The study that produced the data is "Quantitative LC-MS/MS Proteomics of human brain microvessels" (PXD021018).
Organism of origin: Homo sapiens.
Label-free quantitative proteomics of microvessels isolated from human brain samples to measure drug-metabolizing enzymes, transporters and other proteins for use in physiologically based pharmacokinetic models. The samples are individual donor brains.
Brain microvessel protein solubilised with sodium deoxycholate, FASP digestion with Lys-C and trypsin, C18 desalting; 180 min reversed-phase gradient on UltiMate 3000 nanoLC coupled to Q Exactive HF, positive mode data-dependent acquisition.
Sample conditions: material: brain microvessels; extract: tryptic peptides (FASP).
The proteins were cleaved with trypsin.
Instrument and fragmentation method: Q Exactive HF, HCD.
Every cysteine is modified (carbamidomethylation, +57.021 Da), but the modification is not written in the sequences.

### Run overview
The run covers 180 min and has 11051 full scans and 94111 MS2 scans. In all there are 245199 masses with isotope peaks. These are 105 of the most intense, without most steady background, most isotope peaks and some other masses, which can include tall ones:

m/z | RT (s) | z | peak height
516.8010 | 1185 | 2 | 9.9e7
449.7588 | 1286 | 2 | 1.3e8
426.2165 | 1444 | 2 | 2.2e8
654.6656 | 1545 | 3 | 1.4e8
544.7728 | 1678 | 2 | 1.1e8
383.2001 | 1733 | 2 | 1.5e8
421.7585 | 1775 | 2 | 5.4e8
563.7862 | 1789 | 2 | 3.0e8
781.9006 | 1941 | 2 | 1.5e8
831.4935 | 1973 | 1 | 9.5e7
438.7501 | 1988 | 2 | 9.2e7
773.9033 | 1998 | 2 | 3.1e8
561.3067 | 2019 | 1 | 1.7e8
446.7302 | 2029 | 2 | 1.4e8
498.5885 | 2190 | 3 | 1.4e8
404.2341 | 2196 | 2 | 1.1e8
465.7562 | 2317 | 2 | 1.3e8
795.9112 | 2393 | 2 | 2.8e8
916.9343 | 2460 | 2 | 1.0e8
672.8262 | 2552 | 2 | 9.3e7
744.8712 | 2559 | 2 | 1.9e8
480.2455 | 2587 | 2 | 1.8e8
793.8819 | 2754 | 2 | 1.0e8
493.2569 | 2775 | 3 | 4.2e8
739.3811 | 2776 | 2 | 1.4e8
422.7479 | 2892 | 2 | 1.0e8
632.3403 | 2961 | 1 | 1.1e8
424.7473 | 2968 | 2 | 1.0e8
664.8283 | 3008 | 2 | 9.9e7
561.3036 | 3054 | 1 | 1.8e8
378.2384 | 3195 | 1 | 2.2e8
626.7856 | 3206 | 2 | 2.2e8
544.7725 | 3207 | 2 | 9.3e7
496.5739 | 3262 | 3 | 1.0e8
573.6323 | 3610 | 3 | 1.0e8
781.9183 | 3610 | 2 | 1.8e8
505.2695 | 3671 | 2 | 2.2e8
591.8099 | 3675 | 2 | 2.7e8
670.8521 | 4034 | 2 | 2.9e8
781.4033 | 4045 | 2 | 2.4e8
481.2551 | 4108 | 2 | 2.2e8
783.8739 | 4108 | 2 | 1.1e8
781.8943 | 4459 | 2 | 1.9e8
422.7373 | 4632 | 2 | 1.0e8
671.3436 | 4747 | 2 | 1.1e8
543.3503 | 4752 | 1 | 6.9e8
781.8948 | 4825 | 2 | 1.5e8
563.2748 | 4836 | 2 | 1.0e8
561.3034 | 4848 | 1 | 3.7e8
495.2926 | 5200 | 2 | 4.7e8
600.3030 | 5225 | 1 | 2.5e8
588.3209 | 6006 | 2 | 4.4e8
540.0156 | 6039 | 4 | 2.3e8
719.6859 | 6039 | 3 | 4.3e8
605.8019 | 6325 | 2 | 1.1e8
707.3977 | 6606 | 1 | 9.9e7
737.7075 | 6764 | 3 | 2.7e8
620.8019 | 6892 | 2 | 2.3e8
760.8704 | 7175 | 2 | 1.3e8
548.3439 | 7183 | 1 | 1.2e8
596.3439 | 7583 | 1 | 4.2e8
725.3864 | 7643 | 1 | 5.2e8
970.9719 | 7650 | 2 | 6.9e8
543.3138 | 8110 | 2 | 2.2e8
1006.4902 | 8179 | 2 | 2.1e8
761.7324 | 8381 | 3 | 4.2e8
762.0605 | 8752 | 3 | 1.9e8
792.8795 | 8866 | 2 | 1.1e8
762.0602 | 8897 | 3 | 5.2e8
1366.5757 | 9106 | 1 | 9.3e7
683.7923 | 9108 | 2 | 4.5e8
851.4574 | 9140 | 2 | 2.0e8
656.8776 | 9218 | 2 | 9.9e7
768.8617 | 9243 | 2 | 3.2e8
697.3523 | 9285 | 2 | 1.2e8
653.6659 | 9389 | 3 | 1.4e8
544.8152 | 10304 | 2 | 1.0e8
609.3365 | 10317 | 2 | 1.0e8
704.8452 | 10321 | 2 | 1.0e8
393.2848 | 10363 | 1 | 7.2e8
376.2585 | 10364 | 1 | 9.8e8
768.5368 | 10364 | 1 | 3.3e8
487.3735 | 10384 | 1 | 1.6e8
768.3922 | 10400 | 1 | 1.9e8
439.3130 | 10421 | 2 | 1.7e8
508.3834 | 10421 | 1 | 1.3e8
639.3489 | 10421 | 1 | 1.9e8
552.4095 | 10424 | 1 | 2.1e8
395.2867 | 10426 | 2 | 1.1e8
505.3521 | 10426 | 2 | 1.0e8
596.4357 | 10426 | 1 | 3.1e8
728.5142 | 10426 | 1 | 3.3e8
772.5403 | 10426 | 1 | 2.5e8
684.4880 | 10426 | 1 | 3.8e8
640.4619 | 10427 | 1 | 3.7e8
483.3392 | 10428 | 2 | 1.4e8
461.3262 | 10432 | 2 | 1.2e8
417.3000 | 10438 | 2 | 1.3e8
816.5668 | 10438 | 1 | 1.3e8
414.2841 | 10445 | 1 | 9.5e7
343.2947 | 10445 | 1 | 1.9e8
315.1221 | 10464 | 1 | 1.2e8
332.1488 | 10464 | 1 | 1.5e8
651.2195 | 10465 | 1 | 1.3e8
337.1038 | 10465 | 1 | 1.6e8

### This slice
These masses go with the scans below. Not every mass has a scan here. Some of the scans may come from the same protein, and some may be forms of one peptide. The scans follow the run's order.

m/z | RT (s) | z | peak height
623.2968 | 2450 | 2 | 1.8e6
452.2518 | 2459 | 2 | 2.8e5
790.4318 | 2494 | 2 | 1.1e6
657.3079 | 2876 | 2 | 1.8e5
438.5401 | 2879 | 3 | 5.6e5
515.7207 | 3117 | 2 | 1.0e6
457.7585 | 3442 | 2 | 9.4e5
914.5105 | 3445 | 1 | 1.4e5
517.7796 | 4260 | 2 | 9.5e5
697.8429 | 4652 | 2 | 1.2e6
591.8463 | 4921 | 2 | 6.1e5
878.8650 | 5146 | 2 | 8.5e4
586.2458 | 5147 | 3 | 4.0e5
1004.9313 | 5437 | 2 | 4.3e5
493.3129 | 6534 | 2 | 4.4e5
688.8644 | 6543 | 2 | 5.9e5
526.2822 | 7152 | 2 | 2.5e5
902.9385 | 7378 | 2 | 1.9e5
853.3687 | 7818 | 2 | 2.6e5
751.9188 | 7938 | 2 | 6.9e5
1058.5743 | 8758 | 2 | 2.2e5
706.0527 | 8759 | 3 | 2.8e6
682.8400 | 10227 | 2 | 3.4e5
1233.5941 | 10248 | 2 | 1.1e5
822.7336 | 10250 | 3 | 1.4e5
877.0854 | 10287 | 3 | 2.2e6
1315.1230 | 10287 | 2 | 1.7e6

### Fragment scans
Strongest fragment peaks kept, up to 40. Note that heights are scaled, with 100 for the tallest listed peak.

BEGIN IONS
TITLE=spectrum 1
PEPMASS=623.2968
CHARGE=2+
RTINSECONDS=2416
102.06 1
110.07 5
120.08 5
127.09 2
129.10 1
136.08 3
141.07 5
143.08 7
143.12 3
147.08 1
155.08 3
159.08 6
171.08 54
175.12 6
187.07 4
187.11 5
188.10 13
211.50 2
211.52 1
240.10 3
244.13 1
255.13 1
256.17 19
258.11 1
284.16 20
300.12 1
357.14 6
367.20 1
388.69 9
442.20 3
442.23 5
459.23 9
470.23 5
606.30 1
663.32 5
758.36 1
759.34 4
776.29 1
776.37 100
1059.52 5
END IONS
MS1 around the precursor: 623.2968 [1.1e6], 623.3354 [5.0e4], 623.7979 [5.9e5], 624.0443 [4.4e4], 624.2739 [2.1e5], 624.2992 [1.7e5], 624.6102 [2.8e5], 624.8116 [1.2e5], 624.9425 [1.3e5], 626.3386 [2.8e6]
Match: GEP(+15.99)GIP(+15.99)GFP(+15.99)GNR (confidence 0.75)
Fragment assignments: 102.06 -> imm(E) | 120.08 -> imm(F) | 143.08 -> internal P(+15.99)G-CO | 159.08 -> a(2)+ | 171.08 -> internal P(+15.99)G | 175.12 -> y(1)+ | 187.07 -> b(2)+ | 284.16 -> internal P(+15.99)GI | 300.12 -> b(3)+ | 357.14 -> b(4)+ | 388.69 -> y(7)++ | 442.20 -> y(4)-NH3+ | 459.23 -> y(4)+ | 470.23 -> b(5)+ | 606.30 -> y(5)+ | 663.32 -> y(6)+ | 759.34 -> y(7)-NH3+ | 776.37 -> y(7)+ | 1059.52 -> y(10)+

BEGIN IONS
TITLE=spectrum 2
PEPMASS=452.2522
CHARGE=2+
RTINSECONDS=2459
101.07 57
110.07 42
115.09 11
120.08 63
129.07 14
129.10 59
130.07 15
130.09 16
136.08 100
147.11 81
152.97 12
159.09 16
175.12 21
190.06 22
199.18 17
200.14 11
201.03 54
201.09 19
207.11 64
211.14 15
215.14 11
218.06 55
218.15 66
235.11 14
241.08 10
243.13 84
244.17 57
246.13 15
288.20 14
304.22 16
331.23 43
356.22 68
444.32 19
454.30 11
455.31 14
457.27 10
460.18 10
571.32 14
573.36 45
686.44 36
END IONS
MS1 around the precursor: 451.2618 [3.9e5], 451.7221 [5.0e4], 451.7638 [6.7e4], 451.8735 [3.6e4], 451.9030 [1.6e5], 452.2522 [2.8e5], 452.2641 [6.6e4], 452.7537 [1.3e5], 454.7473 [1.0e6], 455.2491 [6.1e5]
Match: GCLELIAK (confidence 0.99)
Fragment assignments: 129.10 -> y(1)-H2O+ | 130.09 -> y(1)-NH3+ | 147.11 -> y(1)+ | 190.06 -> a(2)+ | 200.14 -> y(2)-H2O+ | 218.06 -> b(2)+ | 218.15 -> y(2)+ | 331.23 -> y(3)+ | 356.22 -> internal LEL | 444.32 -> y(4)+ | 460.18 -> b(4)+ | 573.36 -> y(5)+ | 686.44 -> y(6)+

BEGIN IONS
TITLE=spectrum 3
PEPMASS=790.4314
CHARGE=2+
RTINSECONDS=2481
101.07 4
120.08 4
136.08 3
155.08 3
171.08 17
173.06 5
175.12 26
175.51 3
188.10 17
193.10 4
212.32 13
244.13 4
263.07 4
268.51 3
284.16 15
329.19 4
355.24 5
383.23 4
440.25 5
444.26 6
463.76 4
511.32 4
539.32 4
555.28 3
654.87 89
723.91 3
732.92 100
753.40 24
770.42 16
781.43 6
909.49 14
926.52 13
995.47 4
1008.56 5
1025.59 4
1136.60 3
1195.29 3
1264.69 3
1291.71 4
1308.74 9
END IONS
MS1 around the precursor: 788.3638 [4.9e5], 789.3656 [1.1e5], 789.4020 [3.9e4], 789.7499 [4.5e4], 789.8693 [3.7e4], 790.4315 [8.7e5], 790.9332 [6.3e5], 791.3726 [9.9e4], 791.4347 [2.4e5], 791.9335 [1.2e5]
Match: DGVP(+15.99)GLVGVP(+15.99)GRP(+15.99)GVR (confidence 0.70)
Fragment assignments: 171.08 -> internal P(+15.99)G | 173.06 -> b(2)+ | 175.12 -> y(1)+ | 244.13 -> a(3)+ | 284.16 -> internal P(+15.99)GL | 383.23 -> internal VP(+15.99)GL | 440.25 -> internal P(+15.99)GLVG | 444.26 -> y(4)+ | 463.76 -> y(9)++ | 539.32 -> internal P(+15.99)GLVGV | 555.28 -> b(6)+ | 654.87 -> y(13)++ | 732.92 -> y(15)++ | 753.40 -> y(7)-NH3+ | 770.42 -> y(7)+ | 781.43 -> precursor-H2O++ | 909.49 -> y(9)-NH3+ | 926.52 -> y(9)+ | 1008.56 -> y(10)-NH3+ | 1025.59 -> y(10)+ | 1136.60 -> b(12)+ | 1291.71 -> y(13)-NH3+ | 1308.74 -> y(13)+

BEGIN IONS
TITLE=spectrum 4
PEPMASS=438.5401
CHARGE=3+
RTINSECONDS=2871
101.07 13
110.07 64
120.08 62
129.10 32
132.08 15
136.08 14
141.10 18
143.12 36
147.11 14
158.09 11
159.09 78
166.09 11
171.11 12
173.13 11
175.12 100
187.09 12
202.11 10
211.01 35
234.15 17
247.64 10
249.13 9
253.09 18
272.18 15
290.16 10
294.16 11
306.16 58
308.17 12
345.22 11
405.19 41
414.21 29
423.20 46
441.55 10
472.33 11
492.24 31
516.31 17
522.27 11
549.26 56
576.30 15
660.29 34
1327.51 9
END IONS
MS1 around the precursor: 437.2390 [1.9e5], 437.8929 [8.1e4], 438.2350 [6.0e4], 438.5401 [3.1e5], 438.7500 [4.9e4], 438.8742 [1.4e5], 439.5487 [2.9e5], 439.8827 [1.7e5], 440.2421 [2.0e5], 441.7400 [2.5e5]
Match: GLHDVDQGWMR (confidence 0.99)
Fragment assignments: 101.07 -> imm(Q) | 110.07 -> imm(H) | 143.12 -> a(2)+ | 158.09 -> y(1)-NH3+ | 159.09 -> imm(W) | 171.11 -> b(2)+ | 175.12 -> y(1)+ | 253.09 -> internal HD | 290.16 -> b(3)-H2O+ | 306.16 -> y(2)+ | 308.17 -> b(3)+ | 405.19 -> b(4)-H2O+ | 423.20 -> b(4)+ | 492.24 -> y(3)+ | 522.27 -> b(5)+ | 549.26 -> y(4)+ | 660.29 -> y(5)-NH3+

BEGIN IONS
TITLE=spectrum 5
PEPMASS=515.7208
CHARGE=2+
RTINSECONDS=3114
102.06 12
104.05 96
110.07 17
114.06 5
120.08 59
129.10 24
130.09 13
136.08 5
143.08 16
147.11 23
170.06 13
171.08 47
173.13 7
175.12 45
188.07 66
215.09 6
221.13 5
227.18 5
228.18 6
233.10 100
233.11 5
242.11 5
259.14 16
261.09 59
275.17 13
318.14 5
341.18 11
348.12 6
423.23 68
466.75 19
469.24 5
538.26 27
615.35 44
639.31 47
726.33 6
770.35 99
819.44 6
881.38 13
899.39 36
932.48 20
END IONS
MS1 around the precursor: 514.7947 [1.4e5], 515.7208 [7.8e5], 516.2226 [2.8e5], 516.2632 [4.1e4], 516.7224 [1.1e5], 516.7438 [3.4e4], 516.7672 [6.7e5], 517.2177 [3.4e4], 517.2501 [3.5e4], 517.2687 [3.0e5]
Match: MEMTDFTR (confidence 0.99)
Fragment assignments: 102.06 -> imm(E) | 104.05 -> imm(M) | 120.08 -> imm(F) | 175.12 -> y(1)+ | 233.10 -> a(2)+ | 259.14 -> y(2)-NH3+ | 261.09 -> b(2)+ | 348.12 -> internal MTD | 423.23 -> y(3)+ | 538.26 -> y(4)+ | 639.31 -> y(5)+ | 770.35 -> y(6)+ | 881.38 -> y(7)-H2O+ | 899.39 -> y(7)+

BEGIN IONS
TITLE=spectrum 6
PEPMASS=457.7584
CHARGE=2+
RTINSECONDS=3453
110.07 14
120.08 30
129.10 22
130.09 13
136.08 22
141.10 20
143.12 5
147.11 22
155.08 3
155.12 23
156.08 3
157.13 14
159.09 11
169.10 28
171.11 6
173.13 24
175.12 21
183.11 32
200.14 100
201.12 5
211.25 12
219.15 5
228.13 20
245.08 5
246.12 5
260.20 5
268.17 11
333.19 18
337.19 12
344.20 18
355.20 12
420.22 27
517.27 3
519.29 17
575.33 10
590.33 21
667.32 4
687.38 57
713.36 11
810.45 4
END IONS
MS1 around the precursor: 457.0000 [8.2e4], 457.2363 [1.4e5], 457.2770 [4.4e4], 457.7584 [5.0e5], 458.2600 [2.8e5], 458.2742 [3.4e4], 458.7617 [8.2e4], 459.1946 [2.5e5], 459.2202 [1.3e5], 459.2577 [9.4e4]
Match: NLPAVSWK (confidence 0.99)
Fragment assignments: 129.10 -> y(1)-H2O+ | 130.09 -> y(1)-NH3+ | 141.10 -> internal PA-CO | 143.12 -> internal AV-CO | 147.11 -> y(1)+ | 159.09 -> imm(W) | 169.10 -> internal PA | 171.11 -> internal AV | 200.14 -> a(2)+ | 228.13 -> b(2)+ | 268.17 -> internal PAV | 333.19 -> y(2)+ | 344.20 -> y(6)++ | 355.20 -> internal PAVS | 420.22 -> y(3)+ | 519.29 -> y(4)+ | 590.33 -> y(5)+ | 687.38 -> y(6)+

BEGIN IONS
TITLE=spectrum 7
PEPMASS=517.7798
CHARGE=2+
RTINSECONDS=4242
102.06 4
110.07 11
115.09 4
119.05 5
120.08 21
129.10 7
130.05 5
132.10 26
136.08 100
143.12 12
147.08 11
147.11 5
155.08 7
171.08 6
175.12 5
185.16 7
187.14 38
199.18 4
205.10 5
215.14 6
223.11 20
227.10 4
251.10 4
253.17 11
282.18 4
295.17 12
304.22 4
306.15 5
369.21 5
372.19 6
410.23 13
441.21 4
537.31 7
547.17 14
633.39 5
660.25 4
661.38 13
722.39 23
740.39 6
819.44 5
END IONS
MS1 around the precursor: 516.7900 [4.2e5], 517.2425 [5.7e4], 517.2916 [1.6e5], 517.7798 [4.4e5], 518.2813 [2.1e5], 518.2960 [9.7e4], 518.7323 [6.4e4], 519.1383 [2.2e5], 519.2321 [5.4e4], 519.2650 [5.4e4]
Match: KNEPLASYL (confidence 0.45)
Fragment assignments: 102.06 -> imm(E) | 132.10 -> y(1)+ | 136.08 -> imm(Y) | 282.18 -> internal PLA | 295.17 -> y(2)+ | 369.21 -> internal PLAS | 372.19 -> b(3)+ | 722.39 -> b(7)-H2O+ | 740.39 -> b(7)+

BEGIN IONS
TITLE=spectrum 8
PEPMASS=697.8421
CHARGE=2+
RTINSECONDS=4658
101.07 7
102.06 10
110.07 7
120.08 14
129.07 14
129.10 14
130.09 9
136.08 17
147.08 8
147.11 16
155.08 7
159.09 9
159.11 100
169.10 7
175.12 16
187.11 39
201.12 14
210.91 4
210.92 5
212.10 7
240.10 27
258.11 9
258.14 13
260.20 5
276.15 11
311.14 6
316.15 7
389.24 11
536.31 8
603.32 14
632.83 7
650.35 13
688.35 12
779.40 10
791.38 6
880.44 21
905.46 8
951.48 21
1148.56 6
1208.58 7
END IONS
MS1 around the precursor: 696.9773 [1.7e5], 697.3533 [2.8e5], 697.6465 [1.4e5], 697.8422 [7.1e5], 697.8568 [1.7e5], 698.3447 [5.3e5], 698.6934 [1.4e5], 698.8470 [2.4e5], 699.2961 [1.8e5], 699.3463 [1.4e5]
Match: SVEQATENFLEK (confidence 0.99)
Fragment assignments: 101.07 -> imm(Q) | 102.06 -> imm(E) | 120.08 -> imm(F) | 129.10 -> y(1)-H2O+ | 130.09 -> y(1)-NH3+ | 147.11 -> y(1)+ | 159.11 -> a(2)+ | 169.10 -> b(2)-H2O+ | 187.11 -> b(2)+ | 240.10 -> internal EQ-H2O | 258.11 -> internal EQ | 258.14 -> y(2)-H2O+ | 276.15 -> y(2)+ | 316.15 -> b(3)+ | 389.24 -> y(3)+ | 536.31 -> y(4)+ | 650.35 -> y(5)+ | 779.40 -> y(6)+ | 880.44 -> y(7)+ | 951.48 -> y(8)+ | 1208.58 -> y(10)+

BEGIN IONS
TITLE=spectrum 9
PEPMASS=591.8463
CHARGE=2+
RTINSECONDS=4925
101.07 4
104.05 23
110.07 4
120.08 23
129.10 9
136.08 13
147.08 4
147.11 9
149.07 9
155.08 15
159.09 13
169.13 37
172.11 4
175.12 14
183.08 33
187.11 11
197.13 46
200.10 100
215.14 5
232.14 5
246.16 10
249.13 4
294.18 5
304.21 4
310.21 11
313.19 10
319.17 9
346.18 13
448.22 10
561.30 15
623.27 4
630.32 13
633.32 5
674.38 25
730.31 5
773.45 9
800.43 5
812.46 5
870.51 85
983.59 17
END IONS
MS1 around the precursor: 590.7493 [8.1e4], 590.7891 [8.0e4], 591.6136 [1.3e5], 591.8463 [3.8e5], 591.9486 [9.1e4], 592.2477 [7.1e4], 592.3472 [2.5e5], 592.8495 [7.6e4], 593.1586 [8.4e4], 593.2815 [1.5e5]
Match: AQLPVLLQ(+0.98)SGR (confidence 0.99)
Fragment assignments: 101.07 -> imm(Q) | 169.13 -> internal PV-CO | 172.11 -> a(2)+ | 175.12 -> y(1)+ | 183.08 -> b(2)-NH3+ | 197.13 -> internal PV | 200.10 -> b(2)+ | 232.14 -> y(2)+ | 310.21 -> internal LPV | 313.19 -> b(3)+ | 319.17 -> y(3)+ | 448.22 -> y(4)+ | 561.30 -> y(5)+ | 674.38 -> y(6)+ | 773.45 -> y(7)+ | 870.51 -> y(8)+ | 983.59 -> y(9)+

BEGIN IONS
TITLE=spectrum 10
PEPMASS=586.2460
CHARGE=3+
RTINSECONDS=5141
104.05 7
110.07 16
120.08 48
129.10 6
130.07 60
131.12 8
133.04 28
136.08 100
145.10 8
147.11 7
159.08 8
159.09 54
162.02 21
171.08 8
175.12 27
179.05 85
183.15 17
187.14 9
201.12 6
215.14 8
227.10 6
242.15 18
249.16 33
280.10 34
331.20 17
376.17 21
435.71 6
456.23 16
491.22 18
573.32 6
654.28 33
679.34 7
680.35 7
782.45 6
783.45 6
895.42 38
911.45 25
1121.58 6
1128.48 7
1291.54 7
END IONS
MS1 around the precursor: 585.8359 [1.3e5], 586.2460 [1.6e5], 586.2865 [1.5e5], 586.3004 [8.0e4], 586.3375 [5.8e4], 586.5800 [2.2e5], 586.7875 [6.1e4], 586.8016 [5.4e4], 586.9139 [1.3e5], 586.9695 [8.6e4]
Match: RHCAEPFTEYWTC (confidence 0.99)
Fragment assignments: 110.07 -> imm(H) | 120.08 -> imm(F) | 133.04 -> imm(C(cam)) | 136.08 -> imm(Y) | 159.09 -> imm(W) | 179.05 -> y(1)+ | 227.10 -> internal EP | 280.10 -> y(2)+ | 376.17 -> b(6)++ | 491.22 -> b(8)-H2O++ | 654.28 -> b(5)+ | 1128.48 -> b(9)+ | 1291.54 -> b(10)+

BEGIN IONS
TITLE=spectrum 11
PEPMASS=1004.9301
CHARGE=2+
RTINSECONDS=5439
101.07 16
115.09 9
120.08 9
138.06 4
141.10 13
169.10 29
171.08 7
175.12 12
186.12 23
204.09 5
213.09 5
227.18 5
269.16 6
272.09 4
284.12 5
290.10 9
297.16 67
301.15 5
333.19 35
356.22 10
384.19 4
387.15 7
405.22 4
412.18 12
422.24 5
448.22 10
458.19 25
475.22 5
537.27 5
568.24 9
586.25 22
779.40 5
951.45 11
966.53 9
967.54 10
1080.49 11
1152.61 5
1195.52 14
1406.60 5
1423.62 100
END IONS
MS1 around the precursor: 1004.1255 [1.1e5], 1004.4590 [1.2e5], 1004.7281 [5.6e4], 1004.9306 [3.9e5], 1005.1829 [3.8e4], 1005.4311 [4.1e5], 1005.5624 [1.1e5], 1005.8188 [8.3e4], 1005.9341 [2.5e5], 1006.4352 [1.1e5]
Match: SSDPAQPMDENEFIDASR (confidence 0.99)
Fragment assignments: 101.07 -> imm(Q) | 120.08 -> imm(F) | 141.10 -> internal PA-CO | 169.10 -> internal PA | 175.12 -> y(1)+ | 213.09 -> internal DP | 272.09 -> b(3)-H2O+ | 284.12 -> internal DPA | 290.10 -> b(3)+ | 297.16 -> internal PAQ | 333.19 -> y(3)+ | 387.15 -> b(4)+ | 412.18 -> internal DPAQ | 448.22 -> y(4)+ | 458.19 -> b(5)+ | 568.24 -> b(6)-H2O+ | 586.25 -> b(6)+ | 951.45 -> y(8)+ | 1080.49 -> y(9)+ | 1195.52 -> y(10)+ | 1406.60 -> y(12)-NH3+ | 1423.62 -> y(12)+

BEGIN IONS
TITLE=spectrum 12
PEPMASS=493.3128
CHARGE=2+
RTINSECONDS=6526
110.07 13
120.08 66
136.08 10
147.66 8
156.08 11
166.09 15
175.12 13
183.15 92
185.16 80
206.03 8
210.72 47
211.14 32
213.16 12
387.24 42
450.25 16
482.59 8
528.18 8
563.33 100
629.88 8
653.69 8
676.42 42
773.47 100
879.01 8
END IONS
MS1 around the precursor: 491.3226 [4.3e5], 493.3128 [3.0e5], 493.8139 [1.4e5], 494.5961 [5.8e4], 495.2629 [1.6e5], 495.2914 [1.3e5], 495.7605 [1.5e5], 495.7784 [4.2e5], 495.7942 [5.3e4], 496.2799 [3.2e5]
Match: VLPIIQFR (confidence 0.99)
Fragment assignments: 120.08 -> imm(F) | 175.12 -> y(1)+ | 183.15 -> internal LP-CO | 185.16 -> a(2)+ | 211.14 -> internal LP | 213.16 -> b(2)+ | 387.24 -> y(6)++ | 450.25 -> y(3)+ | 563.33 -> y(4)+ | 676.42 -> y(5)+ | 773.47 -> y(6)+

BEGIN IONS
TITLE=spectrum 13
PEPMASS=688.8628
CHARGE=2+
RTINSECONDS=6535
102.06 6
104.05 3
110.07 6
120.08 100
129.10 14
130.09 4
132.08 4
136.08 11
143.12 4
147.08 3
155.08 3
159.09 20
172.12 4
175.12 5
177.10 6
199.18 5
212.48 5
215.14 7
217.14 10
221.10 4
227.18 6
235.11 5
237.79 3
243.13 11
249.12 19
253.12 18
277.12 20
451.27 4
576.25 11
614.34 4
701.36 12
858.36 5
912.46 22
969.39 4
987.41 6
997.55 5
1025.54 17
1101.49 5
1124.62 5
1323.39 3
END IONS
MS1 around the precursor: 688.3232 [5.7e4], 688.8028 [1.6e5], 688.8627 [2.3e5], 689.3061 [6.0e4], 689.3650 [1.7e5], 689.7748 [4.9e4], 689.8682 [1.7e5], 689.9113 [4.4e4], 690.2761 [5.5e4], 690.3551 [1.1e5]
Match: TIVHYSPNLVFS (confidence 0.99)
Fragment assignments: 110.07 -> imm(H) | 120.08 -> imm(F) | 136.08 -> imm(Y) | 215.14 -> b(2)+ | 235.11 -> y(2)-H2O+ | 253.12 -> y(2)+ | 451.27 -> b(4)+ | 614.34 -> b(5)+ | 701.36 -> b(6)+ | 912.46 -> b(8)+ | 997.55 -> a(9)+ | 1025.54 -> b(9)+ | 1124.62 -> b(10)+

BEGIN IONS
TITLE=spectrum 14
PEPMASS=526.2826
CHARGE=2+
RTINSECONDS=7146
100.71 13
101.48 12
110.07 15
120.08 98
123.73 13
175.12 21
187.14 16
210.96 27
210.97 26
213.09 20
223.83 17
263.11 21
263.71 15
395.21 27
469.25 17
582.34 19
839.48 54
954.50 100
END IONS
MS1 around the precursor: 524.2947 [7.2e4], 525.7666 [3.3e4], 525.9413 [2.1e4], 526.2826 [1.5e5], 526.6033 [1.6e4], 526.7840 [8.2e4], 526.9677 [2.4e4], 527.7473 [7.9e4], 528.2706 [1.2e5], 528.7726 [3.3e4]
Match: PDGSIIFFR (confidence 0.99)
Fragment assignments: 120.08 -> imm(F) | 175.12 -> y(1)+ | 213.09 -> b(2)+ | 469.25 -> y(3)+ | 582.34 -> y(4)+ | 839.48 -> y(7)+ | 954.50 -> y(8)+

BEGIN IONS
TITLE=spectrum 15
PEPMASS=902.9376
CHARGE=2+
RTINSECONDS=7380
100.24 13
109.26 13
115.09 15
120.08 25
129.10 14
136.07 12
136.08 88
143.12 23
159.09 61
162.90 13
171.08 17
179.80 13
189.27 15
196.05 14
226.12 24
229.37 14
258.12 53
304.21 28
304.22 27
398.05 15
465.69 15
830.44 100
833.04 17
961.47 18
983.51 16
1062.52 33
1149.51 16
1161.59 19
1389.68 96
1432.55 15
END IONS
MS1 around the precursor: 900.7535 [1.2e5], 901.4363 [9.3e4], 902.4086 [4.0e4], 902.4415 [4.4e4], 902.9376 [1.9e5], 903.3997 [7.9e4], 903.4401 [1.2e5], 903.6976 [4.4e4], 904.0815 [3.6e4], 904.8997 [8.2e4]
Match: WAGTPMVTMPGETLASR (confidence 0.90)
Fragment assignments: 159.09 -> imm(W) | 258.12 -> b(2)+ | 830.44 -> y(8)+ | 961.47 -> y(9)+ | 1062.52 -> y(10)+ | 1161.59 -> y(11)+ | 1389.68 -> y(13)+

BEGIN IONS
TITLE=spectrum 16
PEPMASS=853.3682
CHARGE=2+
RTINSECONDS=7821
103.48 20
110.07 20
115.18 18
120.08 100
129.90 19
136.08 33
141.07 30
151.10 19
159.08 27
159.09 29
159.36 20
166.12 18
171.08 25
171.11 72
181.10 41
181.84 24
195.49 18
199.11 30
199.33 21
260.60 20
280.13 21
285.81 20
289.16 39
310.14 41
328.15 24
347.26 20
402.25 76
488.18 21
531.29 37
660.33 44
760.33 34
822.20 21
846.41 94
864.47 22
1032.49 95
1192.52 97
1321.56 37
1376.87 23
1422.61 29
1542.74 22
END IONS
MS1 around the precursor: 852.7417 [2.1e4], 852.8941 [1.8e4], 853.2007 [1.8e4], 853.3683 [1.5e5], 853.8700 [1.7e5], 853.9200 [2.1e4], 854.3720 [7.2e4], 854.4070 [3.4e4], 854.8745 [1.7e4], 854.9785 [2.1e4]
Match: GEPTECWWEEINR (confidence 0.99)
Fragment assignments: 159.08 -> a(2)+ | 159.09 -> imm(W) | 171.11 -> internal PT-CO | 181.10 -> internal PT-H2O | 199.11 -> internal PT | 289.16 -> y(2)+ | 310.14 -> internal EPT-H2O | 328.15 -> internal EPT | 402.25 -> y(3)+ | 531.29 -> y(4)+ | 660.33 -> y(5)+ | 760.33 -> y(11)++ | 846.41 -> y(6)+ | 1032.49 -> y(7)+ | 1192.52 -> y(8)+ | 1321.56 -> y(9)+ | 1422.61 -> y(10)+

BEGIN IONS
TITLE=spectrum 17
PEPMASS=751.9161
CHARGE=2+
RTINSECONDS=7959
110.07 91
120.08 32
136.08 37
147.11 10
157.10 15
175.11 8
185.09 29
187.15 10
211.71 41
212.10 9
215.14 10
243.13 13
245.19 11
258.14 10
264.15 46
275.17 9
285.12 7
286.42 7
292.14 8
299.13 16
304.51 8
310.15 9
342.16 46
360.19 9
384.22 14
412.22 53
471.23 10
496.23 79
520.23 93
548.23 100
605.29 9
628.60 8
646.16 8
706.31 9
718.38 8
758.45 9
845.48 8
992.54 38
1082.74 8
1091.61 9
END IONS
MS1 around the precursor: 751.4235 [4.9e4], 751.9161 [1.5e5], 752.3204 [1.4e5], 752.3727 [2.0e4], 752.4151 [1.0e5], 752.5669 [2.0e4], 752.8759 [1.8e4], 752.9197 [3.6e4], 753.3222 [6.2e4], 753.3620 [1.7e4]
Match: SPNLVFSGIEAIQK (confidence 0.99)
Fragment assignments: 120.08 -> imm(F) | 147.11 -> y(1)+ | 157.10 -> a(2)+ | 185.09 -> b(2)+ | 258.14 -> y(2)-NH3+ | 275.17 -> y(2)+ | 299.13 -> b(3)+ | 384.22 -> a(4)+ | 412.22 -> b(4)+ | 758.45 -> y(7)+ | 845.48 -> y(8)+ | 992.54 -> y(9)+ | 1091.61 -> y(10)+

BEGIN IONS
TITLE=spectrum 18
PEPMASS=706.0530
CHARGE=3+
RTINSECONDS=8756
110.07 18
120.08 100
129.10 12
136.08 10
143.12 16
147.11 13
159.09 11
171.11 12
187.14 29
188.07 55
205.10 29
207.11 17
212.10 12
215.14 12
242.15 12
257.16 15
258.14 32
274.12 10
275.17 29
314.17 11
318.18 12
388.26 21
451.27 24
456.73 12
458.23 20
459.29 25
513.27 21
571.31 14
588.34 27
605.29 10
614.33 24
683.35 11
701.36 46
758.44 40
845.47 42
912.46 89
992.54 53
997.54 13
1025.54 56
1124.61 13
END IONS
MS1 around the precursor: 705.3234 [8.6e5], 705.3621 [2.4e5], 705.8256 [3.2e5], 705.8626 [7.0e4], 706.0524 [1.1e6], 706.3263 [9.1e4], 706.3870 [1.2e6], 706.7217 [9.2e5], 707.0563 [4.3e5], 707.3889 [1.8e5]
Compared with scan 17, this peptide measures about 613.32 Da heavier. The peaks in common include scan 17's y(1)+, y(2)+, y(7)+, y(8)+ and y(9)+. Shifted by that mass: scan 17's b(3)+ to 912.46 (b(8)+ here), b(4)+ to 1025.54 (b(9)+ here).
Match: TIVHYSPNLVFSGIEAIQK (confidence 0.99)
Fragment assignments: 110.07 -> imm(H) | 120.08 -> imm(F) | 129.10 -> y(1)-H2O+ | 136.08 -> imm(Y) | 143.12 -> internal GI-CO | 147.11 -> y(1)+ | 171.11 -> internal GI | 187.14 -> a(2)+ | 212.10 -> internal PN | 215.14 -> b(2)+ | 242.15 -> internal IQ | 257.16 -> y(2)-H2O+ | 258.14 -> y(2)-NH3+ | 275.17 -> y(2)+ | 314.17 -> internal IEA | 388.26 -> y(3)+ | 451.27 -> b(4)+ | 456.73 -> b(8)++ | 459.29 -> y(4)+ | 513.27 -> b(9)++ | 571.31 -> y(5)-NH3+ | 588.34 -> y(5)+ | 614.33 -> b(5)+ | 683.35 -> b(6)-H2O+ | 701.36 -> b(6)+ | 758.44 -> y(7)+ | 845.47 -> y(8)+ | 912.46 -> b(8)+ | 992.54 -> y(9)+ | 997.54 -> a(9)+ | 1025.54 -> b(9)+ | 1124.61 -> b(10)+

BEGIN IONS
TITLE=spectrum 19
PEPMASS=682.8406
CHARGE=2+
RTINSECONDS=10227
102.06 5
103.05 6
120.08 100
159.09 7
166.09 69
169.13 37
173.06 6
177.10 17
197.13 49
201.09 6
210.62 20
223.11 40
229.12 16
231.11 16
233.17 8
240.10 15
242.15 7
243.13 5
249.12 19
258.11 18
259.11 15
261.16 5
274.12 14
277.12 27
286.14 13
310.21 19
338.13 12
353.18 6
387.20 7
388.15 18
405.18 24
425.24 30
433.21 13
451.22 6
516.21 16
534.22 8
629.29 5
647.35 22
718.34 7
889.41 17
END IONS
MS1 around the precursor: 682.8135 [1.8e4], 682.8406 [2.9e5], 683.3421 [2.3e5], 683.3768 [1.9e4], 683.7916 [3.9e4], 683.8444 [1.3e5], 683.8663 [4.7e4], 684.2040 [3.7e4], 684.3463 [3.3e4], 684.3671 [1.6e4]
Match: EFEQLAPVLDGF (confidence 0.99)
Fragment assignments: 102.06 -> a(1)+ | 120.08 -> imm(F) | 166.09 -> y(1)+ | 169.13 -> internal PV-CO | 173.06 -> internal DG | 197.13 -> internal PV | 223.11 -> y(2)+ | 229.12 -> internal LD | 240.10 -> internal EQ-H2O | 242.15 -> internal QL | 249.12 -> a(2)+ | 258.11 -> internal EQ | 259.11 -> b(2)-H2O+ | 277.12 -> b(2)+ | 286.14 -> internal LDG | 310.21 -> internal PVL | 338.13 -> y(3)+ | 388.15 -> b(3)-H2O+ | 405.18 -> internal FEQ | 425.24 -> internal PVLD | 433.21 -> y(4)-H2O+ | 451.22 -> y(4)+ | 516.21 -> b(4)-H2O+ | 534.22 -> b(4)+ | 629.29 -> b(5)-H2O+ | 718.34 -> b(6)+

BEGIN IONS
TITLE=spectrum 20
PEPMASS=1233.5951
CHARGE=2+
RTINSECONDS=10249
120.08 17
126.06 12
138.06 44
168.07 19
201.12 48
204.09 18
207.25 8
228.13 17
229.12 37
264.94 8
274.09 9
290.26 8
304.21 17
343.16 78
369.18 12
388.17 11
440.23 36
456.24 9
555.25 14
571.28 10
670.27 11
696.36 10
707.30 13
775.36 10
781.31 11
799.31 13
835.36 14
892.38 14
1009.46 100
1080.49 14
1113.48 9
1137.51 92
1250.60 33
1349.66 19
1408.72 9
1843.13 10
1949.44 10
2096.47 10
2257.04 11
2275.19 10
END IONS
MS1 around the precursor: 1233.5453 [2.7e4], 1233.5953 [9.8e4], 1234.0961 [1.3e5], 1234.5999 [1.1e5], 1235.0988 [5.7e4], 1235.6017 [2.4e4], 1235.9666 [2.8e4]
Match: DLNLDGFNDIVIGAPLEDDHGGAV (confidence 0.99)
Fragment assignments: 120.08 -> imm(F) | 201.12 -> a(2)+ | 228.13 -> y(3)-H2O+ | 229.12 -> b(2)+ | 343.16 -> b(3)+ | 440.23 -> y(5)+ | 456.24 -> b(4)+ | 555.25 -> y(6)+ | 571.28 -> b(5)+ | 670.27 -> y(7)+ | 707.30 -> internal PLEDDH | 775.36 -> b(7)+ | 781.31 -> y(8)-H2O+ | 799.31 -> y(8)+ | 1009.46 -> y(10)+ | 1080.49 -> y(11)+ | 1137.51 -> y(12)+ | 1250.60 -> y(13)+ | 1349.66 -> y(14)+

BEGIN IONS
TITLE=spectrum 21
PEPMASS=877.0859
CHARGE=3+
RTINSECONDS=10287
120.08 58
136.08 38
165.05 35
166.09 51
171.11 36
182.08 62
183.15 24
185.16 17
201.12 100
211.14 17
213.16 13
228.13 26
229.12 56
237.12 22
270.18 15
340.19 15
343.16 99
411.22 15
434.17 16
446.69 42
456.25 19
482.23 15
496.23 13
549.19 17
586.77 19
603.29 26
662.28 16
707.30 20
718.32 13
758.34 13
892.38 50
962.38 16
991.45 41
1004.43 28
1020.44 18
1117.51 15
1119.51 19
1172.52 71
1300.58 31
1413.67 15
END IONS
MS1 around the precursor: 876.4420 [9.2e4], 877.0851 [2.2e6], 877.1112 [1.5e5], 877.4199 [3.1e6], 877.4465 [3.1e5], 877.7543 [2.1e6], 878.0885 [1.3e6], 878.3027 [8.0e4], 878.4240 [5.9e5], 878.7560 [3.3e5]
Against scan 20, this peptide measures about 163.06 Da heavier. Shared peaks include that scan's b(2)+, b(3)+ and b(4)+. Shifted by that mass: scan 20's y(5)+ to 603.29 (y(6)+ here), y(6)+ to 718.32 (y(7)+ here), y(8)+ to 962.38 (y(9)+ here), y(10)+ to 1172.52 (y(11)+ here), y(12)+ to 1300.58 (y(13)+ here).
Match: DLNLDGFNDIVIGAPLEDDHGGAVY (confidence 0.99)
Fragment assignments: 120.08 -> imm(F) | 136.08 -> imm(Y) | 171.11 -> internal IG | 182.08 -> y(1)+ | 183.15 -> internal PL-CO | 185.16 -> internal IV-CO | 201.12 -> a(2)+ | 211.14 -> internal PL | 213.16 -> internal IV | 228.13 -> internal LN | 229.12 -> b(2)+ | 270.18 -> internal VIG | 340.19 -> internal PLE | 343.16 -> b(3)+ | 411.22 -> internal APLE | 434.17 -> internal DGFN | 456.25 -> b(4)+ | 586.77 -> y(11)++ | 603.29 -> y(6)+ | 707.30 -> internal PLEDDH | 718.32 -> y(7)+ | 758.34 -> b(7)-NH3+ | 962.38 -> y(9)+ | 1004.43 -> b(9)+ | 1117.51 -> b(10)+ | 1172.52 -> y(11)+ | 1300.58 -> y(13)+ | 1413.67 -> y(14)+

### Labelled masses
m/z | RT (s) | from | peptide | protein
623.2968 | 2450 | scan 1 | GEP(+15.99)GIP(+15.99)GFP(+15.99)GNR (uncertain) | COL21A1, if the peptide is right
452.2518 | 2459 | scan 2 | GCLELIAK | OGT
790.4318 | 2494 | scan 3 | DGVP(+15.99)GLVGVP(+15.99)GRP(+15.99)GVR (uncertain) | COL21A1, if the peptide is right
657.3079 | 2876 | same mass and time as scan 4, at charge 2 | GLHDVDQGWMR | CHID1
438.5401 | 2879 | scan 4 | GLHDVDQGWMR | CHID1
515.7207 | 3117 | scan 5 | MEMTDFTR | CTNNA1 (or a close relative)
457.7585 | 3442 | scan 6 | NLPAVSWK | CTNNA1
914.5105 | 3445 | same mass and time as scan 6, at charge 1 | NLPAVSWK | CTNNA1
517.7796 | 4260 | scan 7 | KNEPLASYL (only a guess) | ITGA1, if the peptide is right
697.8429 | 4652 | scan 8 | SVEQATENFLEK | CTNNA1
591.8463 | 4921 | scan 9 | AQLPVLLQ(+0.98)SGR | COL21A1
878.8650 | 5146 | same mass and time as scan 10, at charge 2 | RHCAEPFTEYWTC | NDUFA8
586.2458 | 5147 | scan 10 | RHCAEPFTEYWTC | NDUFA8
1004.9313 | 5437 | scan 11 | SSDPAQPMDENEFIDASR | CTNNA1
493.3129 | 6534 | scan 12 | VLPIIQFR | APPL2
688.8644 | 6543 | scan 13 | TIVHYSPNLVFS | ITGA1
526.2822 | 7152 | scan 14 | PDGSIIFFR | MMP28
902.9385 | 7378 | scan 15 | WAGTPMVTMPGETLASR | OGT
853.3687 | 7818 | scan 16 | GEPTECWWEEINR | DPT
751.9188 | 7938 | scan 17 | SPNLVFSGIEAIQK | ITGA1
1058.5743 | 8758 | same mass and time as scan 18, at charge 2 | TIVHYSPNLVFSGIEAIQK | ITGA1
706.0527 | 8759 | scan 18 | TIVHYSPNLVFSGIEAIQK | ITGA1
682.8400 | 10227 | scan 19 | EFEQLAPVLDGF | CHID1
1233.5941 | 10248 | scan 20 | DLNLDGFNDIVIGAPLEDDHGGAV | ITGA1
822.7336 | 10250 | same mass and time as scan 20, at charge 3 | DLNLDGFNDIVIGAPLEDDHGGAV | ITGA1
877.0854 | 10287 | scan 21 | DLNLDGFNDIVIGAPLEDDHGGAVY | ITGA1
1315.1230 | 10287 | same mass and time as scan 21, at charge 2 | DLNLDGFNDIVIGAPLEDDHGGAVY | ITGA1

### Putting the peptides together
- Scans 2 and 15: 2 peptides of UDP-N-acetylglucosamine--peptide N-acetylglucosaminyltransferase 110 kDa subunit (OGT, O15294). These scans cover residues 938-954 and 964-971 of its 1046 residues.
- Scans 4 and 19: 2 peptides of Chitinase domain-containing protein 1 (CHID1, Q9BWS9). These scans cover residues 125-135 and 245-256 of its 393 residues.
- Scans 5, 6, 8 and 11: 4 peptides of Catenin alpha-1 (CTNNA1, P35221). These scans cover residues 64-75, 599-616, 724-731 and 853-860 of its 906 residues. 1 of the peptides could also come from a close relative.
- Scans 13, 17, 18, 20 and 21: 5 peptides of Integrin alpha-1 (ITGA1, P56199). These scans cover residues 580-604 and 857-875 of its 1179 residues. Scan 7 may belong here too.